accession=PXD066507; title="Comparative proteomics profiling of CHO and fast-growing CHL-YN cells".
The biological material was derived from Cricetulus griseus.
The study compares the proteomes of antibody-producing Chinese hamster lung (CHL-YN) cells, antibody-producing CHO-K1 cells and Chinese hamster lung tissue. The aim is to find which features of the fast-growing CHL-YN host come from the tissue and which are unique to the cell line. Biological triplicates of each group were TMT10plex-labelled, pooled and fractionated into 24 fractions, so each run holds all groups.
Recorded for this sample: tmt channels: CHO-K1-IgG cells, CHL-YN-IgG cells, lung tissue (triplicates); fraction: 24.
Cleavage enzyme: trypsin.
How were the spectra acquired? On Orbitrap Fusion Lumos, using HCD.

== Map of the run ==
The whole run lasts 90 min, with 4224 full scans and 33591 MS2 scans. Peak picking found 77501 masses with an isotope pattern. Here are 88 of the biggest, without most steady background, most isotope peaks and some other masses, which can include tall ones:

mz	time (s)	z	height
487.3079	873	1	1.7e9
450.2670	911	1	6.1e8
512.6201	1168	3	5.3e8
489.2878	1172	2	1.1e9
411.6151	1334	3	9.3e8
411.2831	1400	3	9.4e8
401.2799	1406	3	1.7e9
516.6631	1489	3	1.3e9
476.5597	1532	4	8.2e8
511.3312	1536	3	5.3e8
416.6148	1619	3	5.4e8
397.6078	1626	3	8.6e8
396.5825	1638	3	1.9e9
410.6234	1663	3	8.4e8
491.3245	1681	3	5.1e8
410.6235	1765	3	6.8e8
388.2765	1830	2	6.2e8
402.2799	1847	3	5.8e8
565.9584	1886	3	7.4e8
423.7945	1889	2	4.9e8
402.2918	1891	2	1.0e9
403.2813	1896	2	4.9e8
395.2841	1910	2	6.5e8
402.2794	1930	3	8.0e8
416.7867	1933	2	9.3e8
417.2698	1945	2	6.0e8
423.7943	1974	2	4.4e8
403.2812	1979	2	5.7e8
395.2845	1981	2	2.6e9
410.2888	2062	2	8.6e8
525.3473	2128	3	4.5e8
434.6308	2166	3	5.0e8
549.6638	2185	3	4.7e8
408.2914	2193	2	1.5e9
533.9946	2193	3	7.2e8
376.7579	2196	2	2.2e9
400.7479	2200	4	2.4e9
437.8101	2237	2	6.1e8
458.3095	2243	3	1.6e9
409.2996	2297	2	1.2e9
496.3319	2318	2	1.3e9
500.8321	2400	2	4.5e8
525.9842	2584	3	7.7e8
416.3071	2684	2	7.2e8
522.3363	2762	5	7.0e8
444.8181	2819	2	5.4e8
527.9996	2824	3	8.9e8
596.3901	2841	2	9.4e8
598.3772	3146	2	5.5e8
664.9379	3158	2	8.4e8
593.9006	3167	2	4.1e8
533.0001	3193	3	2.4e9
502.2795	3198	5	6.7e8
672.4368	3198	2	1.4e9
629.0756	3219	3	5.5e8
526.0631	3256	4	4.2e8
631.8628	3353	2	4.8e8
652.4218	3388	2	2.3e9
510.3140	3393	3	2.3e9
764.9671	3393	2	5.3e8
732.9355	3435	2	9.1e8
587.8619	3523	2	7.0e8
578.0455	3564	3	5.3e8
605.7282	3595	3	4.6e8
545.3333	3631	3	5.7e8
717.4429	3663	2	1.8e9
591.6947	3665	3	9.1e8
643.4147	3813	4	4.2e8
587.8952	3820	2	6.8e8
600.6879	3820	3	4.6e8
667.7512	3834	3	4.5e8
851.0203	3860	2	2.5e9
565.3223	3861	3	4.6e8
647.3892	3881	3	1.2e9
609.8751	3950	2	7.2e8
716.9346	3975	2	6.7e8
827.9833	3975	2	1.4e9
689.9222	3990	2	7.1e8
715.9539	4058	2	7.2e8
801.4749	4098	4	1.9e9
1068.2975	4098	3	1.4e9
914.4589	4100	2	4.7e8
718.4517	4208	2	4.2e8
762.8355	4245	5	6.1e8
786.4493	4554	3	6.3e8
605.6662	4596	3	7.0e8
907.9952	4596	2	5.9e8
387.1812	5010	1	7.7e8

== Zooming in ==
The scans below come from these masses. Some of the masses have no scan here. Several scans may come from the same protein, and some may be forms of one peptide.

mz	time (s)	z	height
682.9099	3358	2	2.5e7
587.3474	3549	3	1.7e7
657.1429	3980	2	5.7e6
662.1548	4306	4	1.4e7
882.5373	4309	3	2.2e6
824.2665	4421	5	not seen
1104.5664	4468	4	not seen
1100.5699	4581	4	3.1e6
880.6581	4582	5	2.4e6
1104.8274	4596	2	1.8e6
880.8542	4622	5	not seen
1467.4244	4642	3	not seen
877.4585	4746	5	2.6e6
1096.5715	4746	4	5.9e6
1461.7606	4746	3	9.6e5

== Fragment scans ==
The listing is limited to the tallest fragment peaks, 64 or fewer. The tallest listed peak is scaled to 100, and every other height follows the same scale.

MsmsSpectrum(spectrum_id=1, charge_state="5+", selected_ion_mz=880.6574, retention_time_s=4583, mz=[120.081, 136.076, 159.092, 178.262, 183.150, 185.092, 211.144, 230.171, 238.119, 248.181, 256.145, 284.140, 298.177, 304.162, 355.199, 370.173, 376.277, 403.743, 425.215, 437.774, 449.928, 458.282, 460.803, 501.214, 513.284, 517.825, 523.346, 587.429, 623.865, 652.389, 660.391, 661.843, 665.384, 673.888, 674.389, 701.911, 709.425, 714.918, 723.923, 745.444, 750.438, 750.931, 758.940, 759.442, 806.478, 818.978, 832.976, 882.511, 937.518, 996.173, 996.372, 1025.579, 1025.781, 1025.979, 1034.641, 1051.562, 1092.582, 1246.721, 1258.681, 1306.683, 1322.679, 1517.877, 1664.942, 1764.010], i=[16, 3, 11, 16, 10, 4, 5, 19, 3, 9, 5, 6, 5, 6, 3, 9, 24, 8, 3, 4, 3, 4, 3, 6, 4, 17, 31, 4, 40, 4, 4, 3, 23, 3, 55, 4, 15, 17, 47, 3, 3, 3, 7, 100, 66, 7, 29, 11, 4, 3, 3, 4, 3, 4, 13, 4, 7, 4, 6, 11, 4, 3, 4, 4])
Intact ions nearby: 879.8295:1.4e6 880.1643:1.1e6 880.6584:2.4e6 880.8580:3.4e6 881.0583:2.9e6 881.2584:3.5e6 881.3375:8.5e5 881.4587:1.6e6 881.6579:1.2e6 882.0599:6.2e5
Top hit: [+229.1629]-K[+229.1629]IGYNPDTVAFVPISGWNGDNM[+15.9949]LEPSANMPWFK[+229.1629] - 0.98
Source protein: Elongation factor 1-alpha 1 (EEF1A1, P62629)
Fragment assignments: b10++ at 759.442, y4 at 806.478, b8++ at 674.389, b9++ at 723.923, b7++ at 623.865, y2 at 523.346, b11++ at 832.976, y1 at 376.277, b8-H2O++ at 665.384, intact tag at 230.171, b9-H2O++ at 714.918, b5++ at 517.825, imm. F at 120.081, y3 at 709.425, b5 at 1034.641, b12++ at 882.511, y9 at 1306.683, imm. W at 159.092, int(PI-CO) at 183.150, int(PSAN) at 370.173, y4++ at 403.743, int(PW) at 284.140, int(PSANM) at 501.214, int(PIS) at 298.177, int(PI) at 211.144, int(PW-CO) at 256.145, y5 at 937.518, b1 at 587.429, b7 at 1246.721, int(PS) at 185.092, b12 at 1764.010, b11 at 1664.942, y6 at 1051.562, b10-NH3++ at 750.931, b10 at 1517.877, b10-H2O++ at 750.438, imm. Y at 136.076, b4++ at 460.803, int(PISG) at 355.199

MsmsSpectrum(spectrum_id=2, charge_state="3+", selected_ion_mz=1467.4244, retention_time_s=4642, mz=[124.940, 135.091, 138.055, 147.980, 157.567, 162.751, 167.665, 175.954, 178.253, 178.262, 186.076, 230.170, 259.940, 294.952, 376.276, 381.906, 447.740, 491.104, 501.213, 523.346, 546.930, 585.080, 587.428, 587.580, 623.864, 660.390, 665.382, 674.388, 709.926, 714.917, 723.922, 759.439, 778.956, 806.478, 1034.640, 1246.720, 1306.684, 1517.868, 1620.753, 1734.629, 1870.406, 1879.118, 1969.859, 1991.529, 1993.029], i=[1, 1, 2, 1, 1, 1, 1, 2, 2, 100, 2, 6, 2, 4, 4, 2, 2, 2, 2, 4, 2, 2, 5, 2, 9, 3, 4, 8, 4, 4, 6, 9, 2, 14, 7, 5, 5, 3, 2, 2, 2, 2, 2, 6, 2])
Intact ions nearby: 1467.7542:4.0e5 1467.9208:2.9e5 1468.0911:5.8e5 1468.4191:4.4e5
Top hit: [+229.1629]-K[+229.1629]IGYNPDTVAFVPISGWNGDNM[+15.9949]LEPSANMPWFK[+229.1629] with an M+1 precursor - 0.75; [+229.1629]-K[+229.1629]IGYNPDTVAFVP[+15.9949]ISGWNGDNMLEPSANMPWFK[+229.1629] with an M+1 precursor - 0.10
The doubt is over which residue is modified.
Source protein: Elongation factor 1-alpha 1 (EEF1A1, P62629)
Fragment assignments under the best match: y4 at 806.478, b10++ at 759.439, b7++ at 623.864, b8++ at 674.388, b5 at 1034.640, intact tag at 230.170, b9++ at 723.922, b7 at 1246.720, y9 at 1306.684, b1 at 587.428, y2 at 523.346, b9-H2O++ at 714.917, b8-H2O++ at 665.382, y1 at 376.276, b10 at 1517.868, int(PSANM) at 501.213

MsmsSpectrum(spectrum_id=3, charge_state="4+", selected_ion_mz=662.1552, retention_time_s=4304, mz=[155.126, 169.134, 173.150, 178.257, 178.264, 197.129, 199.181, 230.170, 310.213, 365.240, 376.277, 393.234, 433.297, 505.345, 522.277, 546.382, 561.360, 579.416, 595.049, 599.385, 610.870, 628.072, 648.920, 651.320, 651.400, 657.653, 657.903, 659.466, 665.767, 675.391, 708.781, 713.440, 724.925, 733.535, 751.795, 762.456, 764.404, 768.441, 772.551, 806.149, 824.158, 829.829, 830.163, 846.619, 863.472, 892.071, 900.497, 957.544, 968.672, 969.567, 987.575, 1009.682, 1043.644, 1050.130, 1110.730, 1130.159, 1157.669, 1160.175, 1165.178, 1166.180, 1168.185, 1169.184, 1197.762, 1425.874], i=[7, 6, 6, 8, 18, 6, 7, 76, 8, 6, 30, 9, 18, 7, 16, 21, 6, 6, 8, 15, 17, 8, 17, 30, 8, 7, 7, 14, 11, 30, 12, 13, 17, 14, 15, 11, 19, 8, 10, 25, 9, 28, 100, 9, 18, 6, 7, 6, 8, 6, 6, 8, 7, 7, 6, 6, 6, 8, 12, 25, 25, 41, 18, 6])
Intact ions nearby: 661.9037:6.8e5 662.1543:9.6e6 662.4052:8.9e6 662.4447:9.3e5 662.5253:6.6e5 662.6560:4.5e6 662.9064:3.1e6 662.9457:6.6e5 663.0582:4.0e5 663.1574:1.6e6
Top hit: [+229.1629]-YEEIVK[+229.1629]EVSTYIK[+229.1629]K[+229.1629] - 0.99
Source protein: Elongation factor 1-alpha 1 (EEF1A1, P62629)
Fragment assignments: intact tag at 230.170, b3 at 651.320, b7++ at 675.391, y1 at 376.277, b4 at 764.404, b5 at 863.472, y6 at 1197.762, y7++ at 648.920, b6++ at 610.870, b8++ at 724.925, b2 at 522.277, y13+++ at 751.795, y6++ at 599.385, y2 at 733.535, y8++ at 713.440, y12+++ at 708.781, y11+++ at 665.767, y3 at 846.619, b1 at 393.234, y4 at 1009.682, y10+++ at 628.072, b9++ at 768.441, y9+++ at 595.049, y4++ at 505.345, b11++ at 900.497, prec-H2O++++ at 657.653, prec-NH3++++ at 657.903, y9++ at 892.071, y5 at 1110.730, y8 at 1425.874, a1 at 365.240

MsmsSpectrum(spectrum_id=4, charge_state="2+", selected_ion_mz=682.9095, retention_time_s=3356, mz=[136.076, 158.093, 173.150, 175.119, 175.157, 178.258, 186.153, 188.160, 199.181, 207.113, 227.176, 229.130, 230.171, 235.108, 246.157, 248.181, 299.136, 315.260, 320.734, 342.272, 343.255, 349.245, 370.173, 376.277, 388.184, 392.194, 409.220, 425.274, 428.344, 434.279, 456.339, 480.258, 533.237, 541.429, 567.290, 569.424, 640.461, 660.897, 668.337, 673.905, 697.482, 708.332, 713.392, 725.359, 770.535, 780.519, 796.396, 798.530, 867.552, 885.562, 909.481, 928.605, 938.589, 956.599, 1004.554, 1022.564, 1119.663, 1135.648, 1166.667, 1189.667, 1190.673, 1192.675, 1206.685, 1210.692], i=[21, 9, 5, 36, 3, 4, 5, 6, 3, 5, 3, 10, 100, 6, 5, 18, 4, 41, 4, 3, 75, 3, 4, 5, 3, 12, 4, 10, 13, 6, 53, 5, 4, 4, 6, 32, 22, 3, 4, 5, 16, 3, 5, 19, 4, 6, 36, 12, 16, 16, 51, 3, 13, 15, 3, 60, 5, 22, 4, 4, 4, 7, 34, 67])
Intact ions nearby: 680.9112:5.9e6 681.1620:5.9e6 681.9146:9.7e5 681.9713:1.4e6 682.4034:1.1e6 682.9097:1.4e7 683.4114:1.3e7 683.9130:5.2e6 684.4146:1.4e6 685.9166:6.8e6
Top hit: [+229.1629]-LIIAGTSAYAR - 0.99
Source protein: Serine hydroxymethyltransferase (Shmt2, G3HW36)
Fragment assignments: intact tag at 230.171, b1 at 343.255, y10 at 1022.564, b2 at 456.339, y9 at 909.481, a1 at 315.260, y1 at 175.119, y8 at 796.396, b3 at 569.424, b4 at 640.461, imm. Y at 136.076, y7 at 725.359, b7 at 885.562, b7-H2O at 867.552, b5 at 697.482, b8 at 956.599, b8-H2O at 938.589, a2 at 428.344, y3-NH3 at 392.194, b6 at 798.530, y2-NH3 at 229.130, y1-NH3 at 158.093, int(AY) at 235.108, y5 at 567.290, b6-H2O at 780.519, y2 at 246.157, b9 at 1119.663, int(AY-CO) at 207.113, y4 at 480.258, prec-H2O++ at 673.905, y3 at 409.220, a3 at 541.429, y6 at 668.337, a6 at 770.535, a8 at 928.605, y10-H2O at 1004.554, int(II) at 227.176, int(II-CO) at 199.181, y7-NH3 at 708.332

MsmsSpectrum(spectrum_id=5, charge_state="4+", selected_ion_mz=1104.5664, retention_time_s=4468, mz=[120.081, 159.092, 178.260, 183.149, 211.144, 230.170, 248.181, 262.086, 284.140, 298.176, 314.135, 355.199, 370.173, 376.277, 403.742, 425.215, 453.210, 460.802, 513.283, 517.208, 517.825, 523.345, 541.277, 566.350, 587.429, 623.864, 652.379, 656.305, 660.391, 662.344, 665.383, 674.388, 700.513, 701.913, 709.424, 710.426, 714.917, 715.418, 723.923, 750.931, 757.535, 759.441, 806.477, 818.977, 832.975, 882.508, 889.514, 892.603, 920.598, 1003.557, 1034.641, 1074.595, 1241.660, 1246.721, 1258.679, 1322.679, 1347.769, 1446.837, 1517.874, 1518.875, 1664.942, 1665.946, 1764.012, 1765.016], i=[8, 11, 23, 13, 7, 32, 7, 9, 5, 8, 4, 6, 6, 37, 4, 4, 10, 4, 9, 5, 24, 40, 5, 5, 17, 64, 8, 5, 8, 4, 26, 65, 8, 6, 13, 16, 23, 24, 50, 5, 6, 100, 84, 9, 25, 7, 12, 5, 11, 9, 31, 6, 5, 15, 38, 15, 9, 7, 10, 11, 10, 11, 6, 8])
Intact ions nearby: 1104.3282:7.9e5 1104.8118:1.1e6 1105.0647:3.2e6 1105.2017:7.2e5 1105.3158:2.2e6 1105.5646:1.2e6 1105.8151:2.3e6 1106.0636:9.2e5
Relative to scan 1, this peptide measures about 15.99 Da heavier. Shared peaks include scan 1's b11++, b12, b12++, y1, y2, y3, y4 and y4++. Shifted by that mass: scan 1's y9 to 1322.679.
Top hit: [+229.1629]-K[+229.1629]IGYNPDTVAFVPISGWNGDNM[+15.9949]LEPSANM[+15.9949]PWFK[+229.1629] - 0.98
Source protein: Elongation factor 1-alpha 1 (EEF1A1, P62629)
Fragment assignments: b10++ at 759.441, y4 at 806.477, b8++ at 674.388, b7++ at 623.864, b9++ at 723.923, y2 at 523.345, y9-CH4SO at 1258.679, y1 at 376.277, intact tag at 230.170, b5 at 1034.641, b8-H2O++ at 665.383, b11++ at 832.975, b9-H2O++ isotope at 715.418, b5++ at 517.825, b9-H2O++ at 714.917, b1 at 587.429, b7 at 1246.721, y9 at 1322.679, y3 at 709.424, int(PI-CO) at 183.149, y5-CH4SO at 889.514, b11 isotope at 1665.946, b10 isotope at 1518.875, imm. W at 159.092, b4 at 920.598, b10 at 1517.874, b11 at 1664.942, int(NM[+15.9949]) at 262.086, b8 at 1347.769, y6-CH4SO at 1003.557, b2 at 700.513, b12 isotope at 1765.016, imm. F at 120.081, int(PIS) at 298.176, int(PI) at 211.144, b9 at 1446.837, b12++ at 882.508, b12 at 1764.012, y7-CH4SO at 1074.595, int(PSAN) at 370.173, int(PISG) at 355.199, b3 at 757.535, b10-NH3++ at 750.931, int(PSANM[+15.9949]) at 517.208, a4 at 892.603, int(PW) at 284.140, int(PISGW) at 541.277, b6++ at 566.350, b4++ at 460.802, y4++ at 403.742, int(PDT) at 314.135

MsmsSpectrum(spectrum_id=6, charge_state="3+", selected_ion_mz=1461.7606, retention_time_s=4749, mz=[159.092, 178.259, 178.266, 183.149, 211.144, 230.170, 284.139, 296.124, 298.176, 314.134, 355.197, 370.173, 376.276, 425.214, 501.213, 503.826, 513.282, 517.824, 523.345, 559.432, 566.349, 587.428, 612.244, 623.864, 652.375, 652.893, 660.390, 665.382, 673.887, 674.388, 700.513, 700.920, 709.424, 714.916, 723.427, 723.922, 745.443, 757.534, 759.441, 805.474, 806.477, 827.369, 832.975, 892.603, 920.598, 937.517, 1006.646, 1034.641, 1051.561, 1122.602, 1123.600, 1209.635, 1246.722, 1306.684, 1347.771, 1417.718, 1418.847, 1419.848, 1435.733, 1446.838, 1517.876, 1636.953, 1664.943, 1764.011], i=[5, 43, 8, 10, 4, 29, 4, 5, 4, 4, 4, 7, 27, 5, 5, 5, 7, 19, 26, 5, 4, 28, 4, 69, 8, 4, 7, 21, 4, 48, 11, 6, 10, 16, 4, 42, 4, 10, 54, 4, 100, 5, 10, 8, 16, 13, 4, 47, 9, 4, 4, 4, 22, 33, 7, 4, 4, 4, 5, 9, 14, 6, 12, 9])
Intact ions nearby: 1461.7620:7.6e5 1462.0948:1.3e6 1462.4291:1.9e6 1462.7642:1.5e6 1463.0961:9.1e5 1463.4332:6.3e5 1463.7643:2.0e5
Against scan 1, the neutral mass is about 15.99 Da lighter. Recurring here: that scan's b12, y1, y2, y3, y4, y5, y6 and y9.
Top hit: [+229.1629]-K[+229.1629]IGYNPDTVAFVPISGWNGDNMLEPSANMPWFK[+229.1629] - 0.99
Source protein: Elongation factor 1-alpha 1 (EEF1A1, P62629)
Fragment assignments: y4 at 806.477, b7++ at 623.864, b10++ at 759.441, b8++ at 674.388, b5 at 1034.641, b9++ at 723.922, y9 at 1306.684, intact tag at 230.170, b1 at 587.428, y1 at 376.276, y2 at 523.345, b7 at 1246.722, b8-H2O++ at 665.382, b5++ at 517.824, b9-H2O++ at 714.916, b4 at 920.598, b10 at 1517.876, y5 at 937.517, b11 at 1664.943, b2 at 700.513, y3 at 709.424, int(PI-CO) at 183.149, b3 at 757.534, b11++ at 832.975, b12 at 1764.011, b9 at 1446.838, y6 at 1051.561, a4 at 892.603, b8 at 1347.771, int(PSAN) at 370.173, a11 at 1636.953, y10 at 1435.733, imm. W at 159.092, int(PDT-H2O) at 296.124, a1 at 559.432, int(PSANM) at 501.213, a9 isotope at 1419.848, y10-H2O at 1417.718, y7 isotope at 1123.600, int(PI) at 211.144, b6++ at 566.349, int(PW) at 284.139, int(PISG) at 355.197, a9 at 1418.847, y8 at 1209.635, a5 at 1006.646, y7 at 1122.602, int(PDT) at 314.134, int(PIS) at 298.176

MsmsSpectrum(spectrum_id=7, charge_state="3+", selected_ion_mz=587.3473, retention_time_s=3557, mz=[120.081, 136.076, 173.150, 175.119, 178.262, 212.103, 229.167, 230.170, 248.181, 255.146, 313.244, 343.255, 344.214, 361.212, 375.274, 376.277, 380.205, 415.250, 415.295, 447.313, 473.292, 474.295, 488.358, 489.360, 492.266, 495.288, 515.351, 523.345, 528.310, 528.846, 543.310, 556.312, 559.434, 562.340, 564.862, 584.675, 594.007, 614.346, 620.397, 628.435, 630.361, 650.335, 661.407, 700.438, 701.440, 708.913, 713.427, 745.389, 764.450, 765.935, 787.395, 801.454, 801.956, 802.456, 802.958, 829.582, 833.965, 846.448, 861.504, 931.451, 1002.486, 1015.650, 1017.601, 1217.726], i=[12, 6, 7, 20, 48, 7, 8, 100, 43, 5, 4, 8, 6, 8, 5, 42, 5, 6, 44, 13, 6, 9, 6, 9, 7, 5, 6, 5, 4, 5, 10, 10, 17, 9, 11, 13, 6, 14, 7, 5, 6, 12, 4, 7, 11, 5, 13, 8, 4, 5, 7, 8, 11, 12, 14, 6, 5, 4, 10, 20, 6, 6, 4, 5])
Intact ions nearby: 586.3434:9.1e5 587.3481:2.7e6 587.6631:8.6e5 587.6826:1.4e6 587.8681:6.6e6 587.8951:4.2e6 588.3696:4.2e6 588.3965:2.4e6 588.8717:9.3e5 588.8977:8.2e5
Top hit: [+229.1629]-NAQAMADALLK[+229.1629]R - 0.99
Source protein: Serine hydroxymethyltransferase (Shmt2, G3HW36)
Fragment assignments: intact tag at 230.170, y5++ at 415.295, b7 at 931.451, y1 at 175.119, b4 at 614.346, b3 at 543.310, b5 at 745.389, b1 at 344.214, y2-NH3 at 515.351, y5 at 829.582, b8 at 1002.486, y7 at 1015.650, b2 at 415.250, y9 at 1217.726, y3-NH3 at 628.435, y11++ at 708.913

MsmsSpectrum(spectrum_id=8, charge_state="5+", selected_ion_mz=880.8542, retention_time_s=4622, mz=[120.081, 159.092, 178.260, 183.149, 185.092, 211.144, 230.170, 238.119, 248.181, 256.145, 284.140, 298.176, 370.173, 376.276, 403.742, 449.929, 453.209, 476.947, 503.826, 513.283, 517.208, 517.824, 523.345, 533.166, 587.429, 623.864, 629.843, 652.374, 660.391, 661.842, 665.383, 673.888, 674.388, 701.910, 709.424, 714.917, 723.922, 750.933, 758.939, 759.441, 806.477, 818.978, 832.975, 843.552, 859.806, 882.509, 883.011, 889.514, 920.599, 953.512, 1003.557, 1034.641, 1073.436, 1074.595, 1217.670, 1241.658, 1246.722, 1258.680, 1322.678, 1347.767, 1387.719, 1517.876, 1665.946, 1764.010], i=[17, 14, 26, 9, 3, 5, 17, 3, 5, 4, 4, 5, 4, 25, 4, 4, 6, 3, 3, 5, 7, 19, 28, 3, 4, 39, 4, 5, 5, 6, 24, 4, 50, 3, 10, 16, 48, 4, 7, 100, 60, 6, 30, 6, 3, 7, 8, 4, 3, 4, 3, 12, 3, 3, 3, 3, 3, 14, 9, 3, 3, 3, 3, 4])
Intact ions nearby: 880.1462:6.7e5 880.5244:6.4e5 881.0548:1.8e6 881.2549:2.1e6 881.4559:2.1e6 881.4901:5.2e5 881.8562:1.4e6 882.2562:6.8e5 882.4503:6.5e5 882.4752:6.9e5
Relative to scan 1, this peptide measures about 0.98 Da heavier. Shared peaks include scan 1's b11++, b12, b12++, y1, y2, y3, y4 and y4++.
Top hit: [+229.1629]-K[+229.1629]IGYNPDTVAFVPISGWN[+0.9840]GDNMLEPSANM[+15.9949]PWFK[+229.1629] - 0.75; [+229.1629]-K[+229.1629]IGYNPDTVAFVPISGWNGDN[+0.9840]MLEPSANM[+15.9949]PWFK[+229.1629] - 0.15
Source protein: Elongation factor 1-alpha 1 (EEF1A1, P62629)
Fragment assignments under the best match: b10++ at 759.441, y4 at 806.477, b8++ at 674.388, b9++ at 723.922, b7++ at 623.864, b11++ at 832.975, y2 at 523.345, y1 at 376.276, b8-H2O++ at 665.383, b5++ at 517.824, intact tag at 230.170, imm. F at 120.081, b9-H2O++ at 714.917, y9-CH4SO at 1258.680, imm. W at 159.092, b5 at 1034.641, y3 at 709.424, int(PI-CO) at 183.149, y9 at 1322.678, b12++ isotope at 883.011, int(PSANM[+15.9949]) at 517.208, b12++ at 882.509, y9++ at 661.842, int(PIS) at 298.176, int(PI) at 211.144, y4++ at 403.742, b12 at 1764.010, y5-CH4SO at 889.514, b1 at 587.429, int(PSAN) at 370.173, int(PW) at 284.140, b10-NH3++ at 750.933, y9-CH4SO++ at 629.843, y5 at 953.512, int(PW-CO) at 256.145, b7 at 1246.722, y6-CH4SO at 1003.557, y7-CH4SO at 1074.595, b4 at 920.599, int(PS) at 185.092, b8 at 1347.767, b10 at 1517.876, y10-CH4SO at 1387.719

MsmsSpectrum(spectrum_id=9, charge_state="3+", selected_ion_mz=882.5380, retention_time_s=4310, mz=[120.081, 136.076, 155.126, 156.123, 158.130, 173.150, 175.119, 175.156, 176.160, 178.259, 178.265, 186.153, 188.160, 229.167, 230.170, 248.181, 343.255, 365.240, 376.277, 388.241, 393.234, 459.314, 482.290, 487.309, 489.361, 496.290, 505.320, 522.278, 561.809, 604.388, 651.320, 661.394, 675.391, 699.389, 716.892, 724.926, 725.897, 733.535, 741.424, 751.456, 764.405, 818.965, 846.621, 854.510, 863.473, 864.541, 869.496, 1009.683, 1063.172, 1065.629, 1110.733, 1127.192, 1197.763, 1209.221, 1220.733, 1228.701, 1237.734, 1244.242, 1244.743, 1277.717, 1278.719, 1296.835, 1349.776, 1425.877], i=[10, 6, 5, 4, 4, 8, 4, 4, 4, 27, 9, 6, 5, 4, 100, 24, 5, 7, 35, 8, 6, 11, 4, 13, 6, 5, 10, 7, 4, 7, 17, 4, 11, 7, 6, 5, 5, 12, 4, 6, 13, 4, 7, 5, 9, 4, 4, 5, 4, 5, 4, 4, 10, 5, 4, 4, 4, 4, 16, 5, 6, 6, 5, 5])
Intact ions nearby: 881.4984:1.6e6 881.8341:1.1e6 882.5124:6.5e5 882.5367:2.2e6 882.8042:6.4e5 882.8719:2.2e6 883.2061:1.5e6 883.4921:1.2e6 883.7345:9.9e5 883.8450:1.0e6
Same neutral mass as scan 3, in a different charge state and at about the same time. Shared peaks include scan 3's b8++, y1, y2, y3, y4, y5, y6 and y8.
Top hit: [+229.1629]-YEEIVK[+229.1629]EVSTYIK[+229.1629]K[+229.1629] - 0.99
Source protein: Elongation factor 1-alpha 1 (EEF1A1, P62629)
Fragment assignments: intact tag at 230.170, y1 at 376.277, b3 at 651.320, b4 at 764.405, y2 at 733.535, b7++ at 675.391, y6 at 1197.763, b5 at 863.473, b2 at 522.278, y3 at 846.621, a1 at 365.240, imm. Y at 136.076, b1 at 393.234, y7 at 1296.835, y8 at 1425.877, y4 at 1009.683, b8++ at 724.926, b7 at 1349.776, y5 at 1110.733, y13++ at 1127.192, b6 at 1220.733, b10++ at 818.965

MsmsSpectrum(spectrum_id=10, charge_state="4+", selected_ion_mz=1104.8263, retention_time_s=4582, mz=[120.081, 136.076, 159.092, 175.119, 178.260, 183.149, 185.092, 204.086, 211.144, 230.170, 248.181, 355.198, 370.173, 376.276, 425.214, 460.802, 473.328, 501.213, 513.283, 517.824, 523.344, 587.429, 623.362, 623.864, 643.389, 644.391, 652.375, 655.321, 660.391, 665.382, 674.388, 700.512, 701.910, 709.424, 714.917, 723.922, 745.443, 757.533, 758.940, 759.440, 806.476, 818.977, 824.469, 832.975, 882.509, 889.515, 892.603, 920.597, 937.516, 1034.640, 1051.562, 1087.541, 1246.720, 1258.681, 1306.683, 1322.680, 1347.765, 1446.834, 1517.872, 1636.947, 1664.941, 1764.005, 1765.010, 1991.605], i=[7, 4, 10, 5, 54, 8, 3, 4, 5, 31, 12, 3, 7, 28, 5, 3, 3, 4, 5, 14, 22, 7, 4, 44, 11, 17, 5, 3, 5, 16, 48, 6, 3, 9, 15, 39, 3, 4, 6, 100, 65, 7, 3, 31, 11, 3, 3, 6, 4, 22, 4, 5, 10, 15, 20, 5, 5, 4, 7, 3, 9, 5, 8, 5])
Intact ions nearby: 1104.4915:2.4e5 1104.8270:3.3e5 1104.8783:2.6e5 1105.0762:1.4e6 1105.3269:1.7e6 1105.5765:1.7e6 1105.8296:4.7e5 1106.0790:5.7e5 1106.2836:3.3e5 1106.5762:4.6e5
Top hit: [+229.1629]-K[+229.1629]IGYNPATVPFVPISGWHGDN[+0.9840]MLEPSPNMPWFK[+229.1629] with an M+1 precursor - 0.65; [+229.1629]-K[+229.1629]IGYNPATVPFVPISGWHGDNMLEPSPNMPWFK[+229.1629] with an M+2 precursor - 0.20
The extra dalton could be deamidation or an isotope peak.
Source protein: a variant or close relative of Elongation factor 1-alpha 1 (EEF1A1, P62629)
Fragment assignments under the best match: y4 at 806.476, intact tag at 230.170, y1 at 376.276, y2 at 523.344, b5 at 1034.640, b5++ at 517.824, b8-H2O++ at 643.389, imm. W at 159.092, y3 at 709.424, b1 at 587.429, imm. F at 120.081, b4 at 920.597, b2 at 700.512, imm. Y at 136.076, y6 at 1051.562, y5 at 937.516, b3 at 757.533, int(PISG) at 355.198, a4 at 892.603, b4++ at 460.802

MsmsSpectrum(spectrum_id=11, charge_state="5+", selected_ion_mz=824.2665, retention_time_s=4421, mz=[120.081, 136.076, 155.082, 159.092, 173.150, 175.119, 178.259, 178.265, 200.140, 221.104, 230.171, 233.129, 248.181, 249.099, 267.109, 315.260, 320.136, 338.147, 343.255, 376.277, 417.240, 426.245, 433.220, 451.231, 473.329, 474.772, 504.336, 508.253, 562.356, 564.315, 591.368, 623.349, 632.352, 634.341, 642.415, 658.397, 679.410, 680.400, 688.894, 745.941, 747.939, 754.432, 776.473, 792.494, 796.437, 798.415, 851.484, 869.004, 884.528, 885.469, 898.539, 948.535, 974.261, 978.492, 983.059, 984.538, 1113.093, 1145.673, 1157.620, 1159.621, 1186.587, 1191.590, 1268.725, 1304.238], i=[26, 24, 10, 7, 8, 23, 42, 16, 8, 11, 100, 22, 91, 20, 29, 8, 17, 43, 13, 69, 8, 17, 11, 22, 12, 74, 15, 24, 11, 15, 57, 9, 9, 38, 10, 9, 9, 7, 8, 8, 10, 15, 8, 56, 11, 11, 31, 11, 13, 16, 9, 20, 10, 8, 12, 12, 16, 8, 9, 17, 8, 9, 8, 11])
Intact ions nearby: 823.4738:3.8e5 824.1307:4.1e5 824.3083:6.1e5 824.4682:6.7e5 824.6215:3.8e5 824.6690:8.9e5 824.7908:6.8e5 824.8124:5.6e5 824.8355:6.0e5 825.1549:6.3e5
Top hit: EHALLAYTLGVK[+229.1629]QLIVGVNK[+229.1629]MDSTEPPYSQK[+229.1629] - 0.90
Source protein: Elongation factor 1-alpha 1 (EEF1A1, P62629)
Fragment assignments: intact tag at 230.171, y6++ at 474.772, y1 at 376.277, y3 at 591.368, b3 at 338.147, y5 at 851.484, b2 at 267.109, imm. Y at 136.076, b4 at 451.231, y6 at 948.535, b2-H2O at 249.099, b3-H2O at 320.136, y5++ at 426.245, b5 at 564.315, y2 at 504.336, y4 at 754.432, b4-H2O at 433.220, b7 at 798.415, int(GVK[+229.1629]Q) at 642.415, b17+++ at 679.410, y5-H2O++ at 417.240

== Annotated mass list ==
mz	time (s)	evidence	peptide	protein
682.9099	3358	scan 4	[+229.1629]-LIIAGTSAYAR	Shmt2
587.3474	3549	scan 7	[+229.1629]-NAQAMADALLK[+229.1629]R	Shmt2
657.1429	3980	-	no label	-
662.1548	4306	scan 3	[+229.1629]-YEEIVK[+229.1629]EVSTYIK[+229.1629]K[+229.1629]	EEF1A1
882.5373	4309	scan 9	[+229.1629]-YEEIVK[+229.1629]EVSTYIK[+229.1629]K[+229.1629]	EEF1A1
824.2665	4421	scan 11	EHALLAYTLGVK[+229.1629]QLIVGVNK[+229.1629]MDSTEPPYSQK[+229.1629]	EEF1A1
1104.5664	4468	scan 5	[+229.1629]-K[+229.1629]IGYNPDTVAFVPISGWNGDNM[+15.9949]LEPSANM[+15.9949]PWFK[+229.1629]	EEF1A1
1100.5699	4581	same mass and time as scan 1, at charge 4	[+229.1629]-K[+229.1629]IGYNPDTVAFVPISGWNGDNM[+15.9949]LEPSANMPWFK[+229.1629]	EEF1A1
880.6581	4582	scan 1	[+229.1629]-K[+229.1629]IGYNPDTVAFVPISGWNGDNM[+15.9949]LEPSANMPWFK[+229.1629]	EEF1A1
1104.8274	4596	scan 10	[+229.1629]-K[+229.1629]IGYNPATVPFVPISGWHGDN[+0.9840]MLEPSPNMPWFK[+229.1629] with an M+1 precursor (uncertain)	a variant or close relative of EEF1A1
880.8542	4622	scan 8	[+229.1629]-K[+229.1629]IGYNPDTVAFVPISGWN[+0.9840]GDNMLEPSANM[+15.9949]PWFK[+229.1629] (uncertain)	EEF1A1
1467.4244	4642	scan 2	[+229.1629]-K[+229.1629]IGYNPDTVAFVPISGWNGDNM[+15.9949]LEPSANMPWFK[+229.1629] with an M+1 precursor (site uncertain)	EEF1A1
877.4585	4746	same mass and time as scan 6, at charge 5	[+229.1629]-K[+229.1629]IGYNPDTVAFVPISGWNGDNMLEPSANMPWFK[+229.1629]	EEF1A1
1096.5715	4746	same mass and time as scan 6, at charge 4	[+229.1629]-K[+229.1629]IGYNPDTVAFVPISGWNGDNMLEPSANMPWFK[+229.1629]	EEF1A1
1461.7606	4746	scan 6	[+229.1629]-K[+229.1629]IGYNPDTVAFVPISGWNGDNMLEPSANMPWFK[+229.1629]	EEF1A1

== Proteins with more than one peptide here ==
- Scans 1, 2, 3, 5, 6, 8, 9, 10 and 11: 4 peptides of Elongation factor 1-alpha 1 (EEF1A1, P62629) or of its close relatives.
- Scans 4 and 7: 2 peptides of Serine hydroxymethyltransferase (Shmt2, G3HW36). These scans cover residues 220-230 and 357-368 of its 504 residues.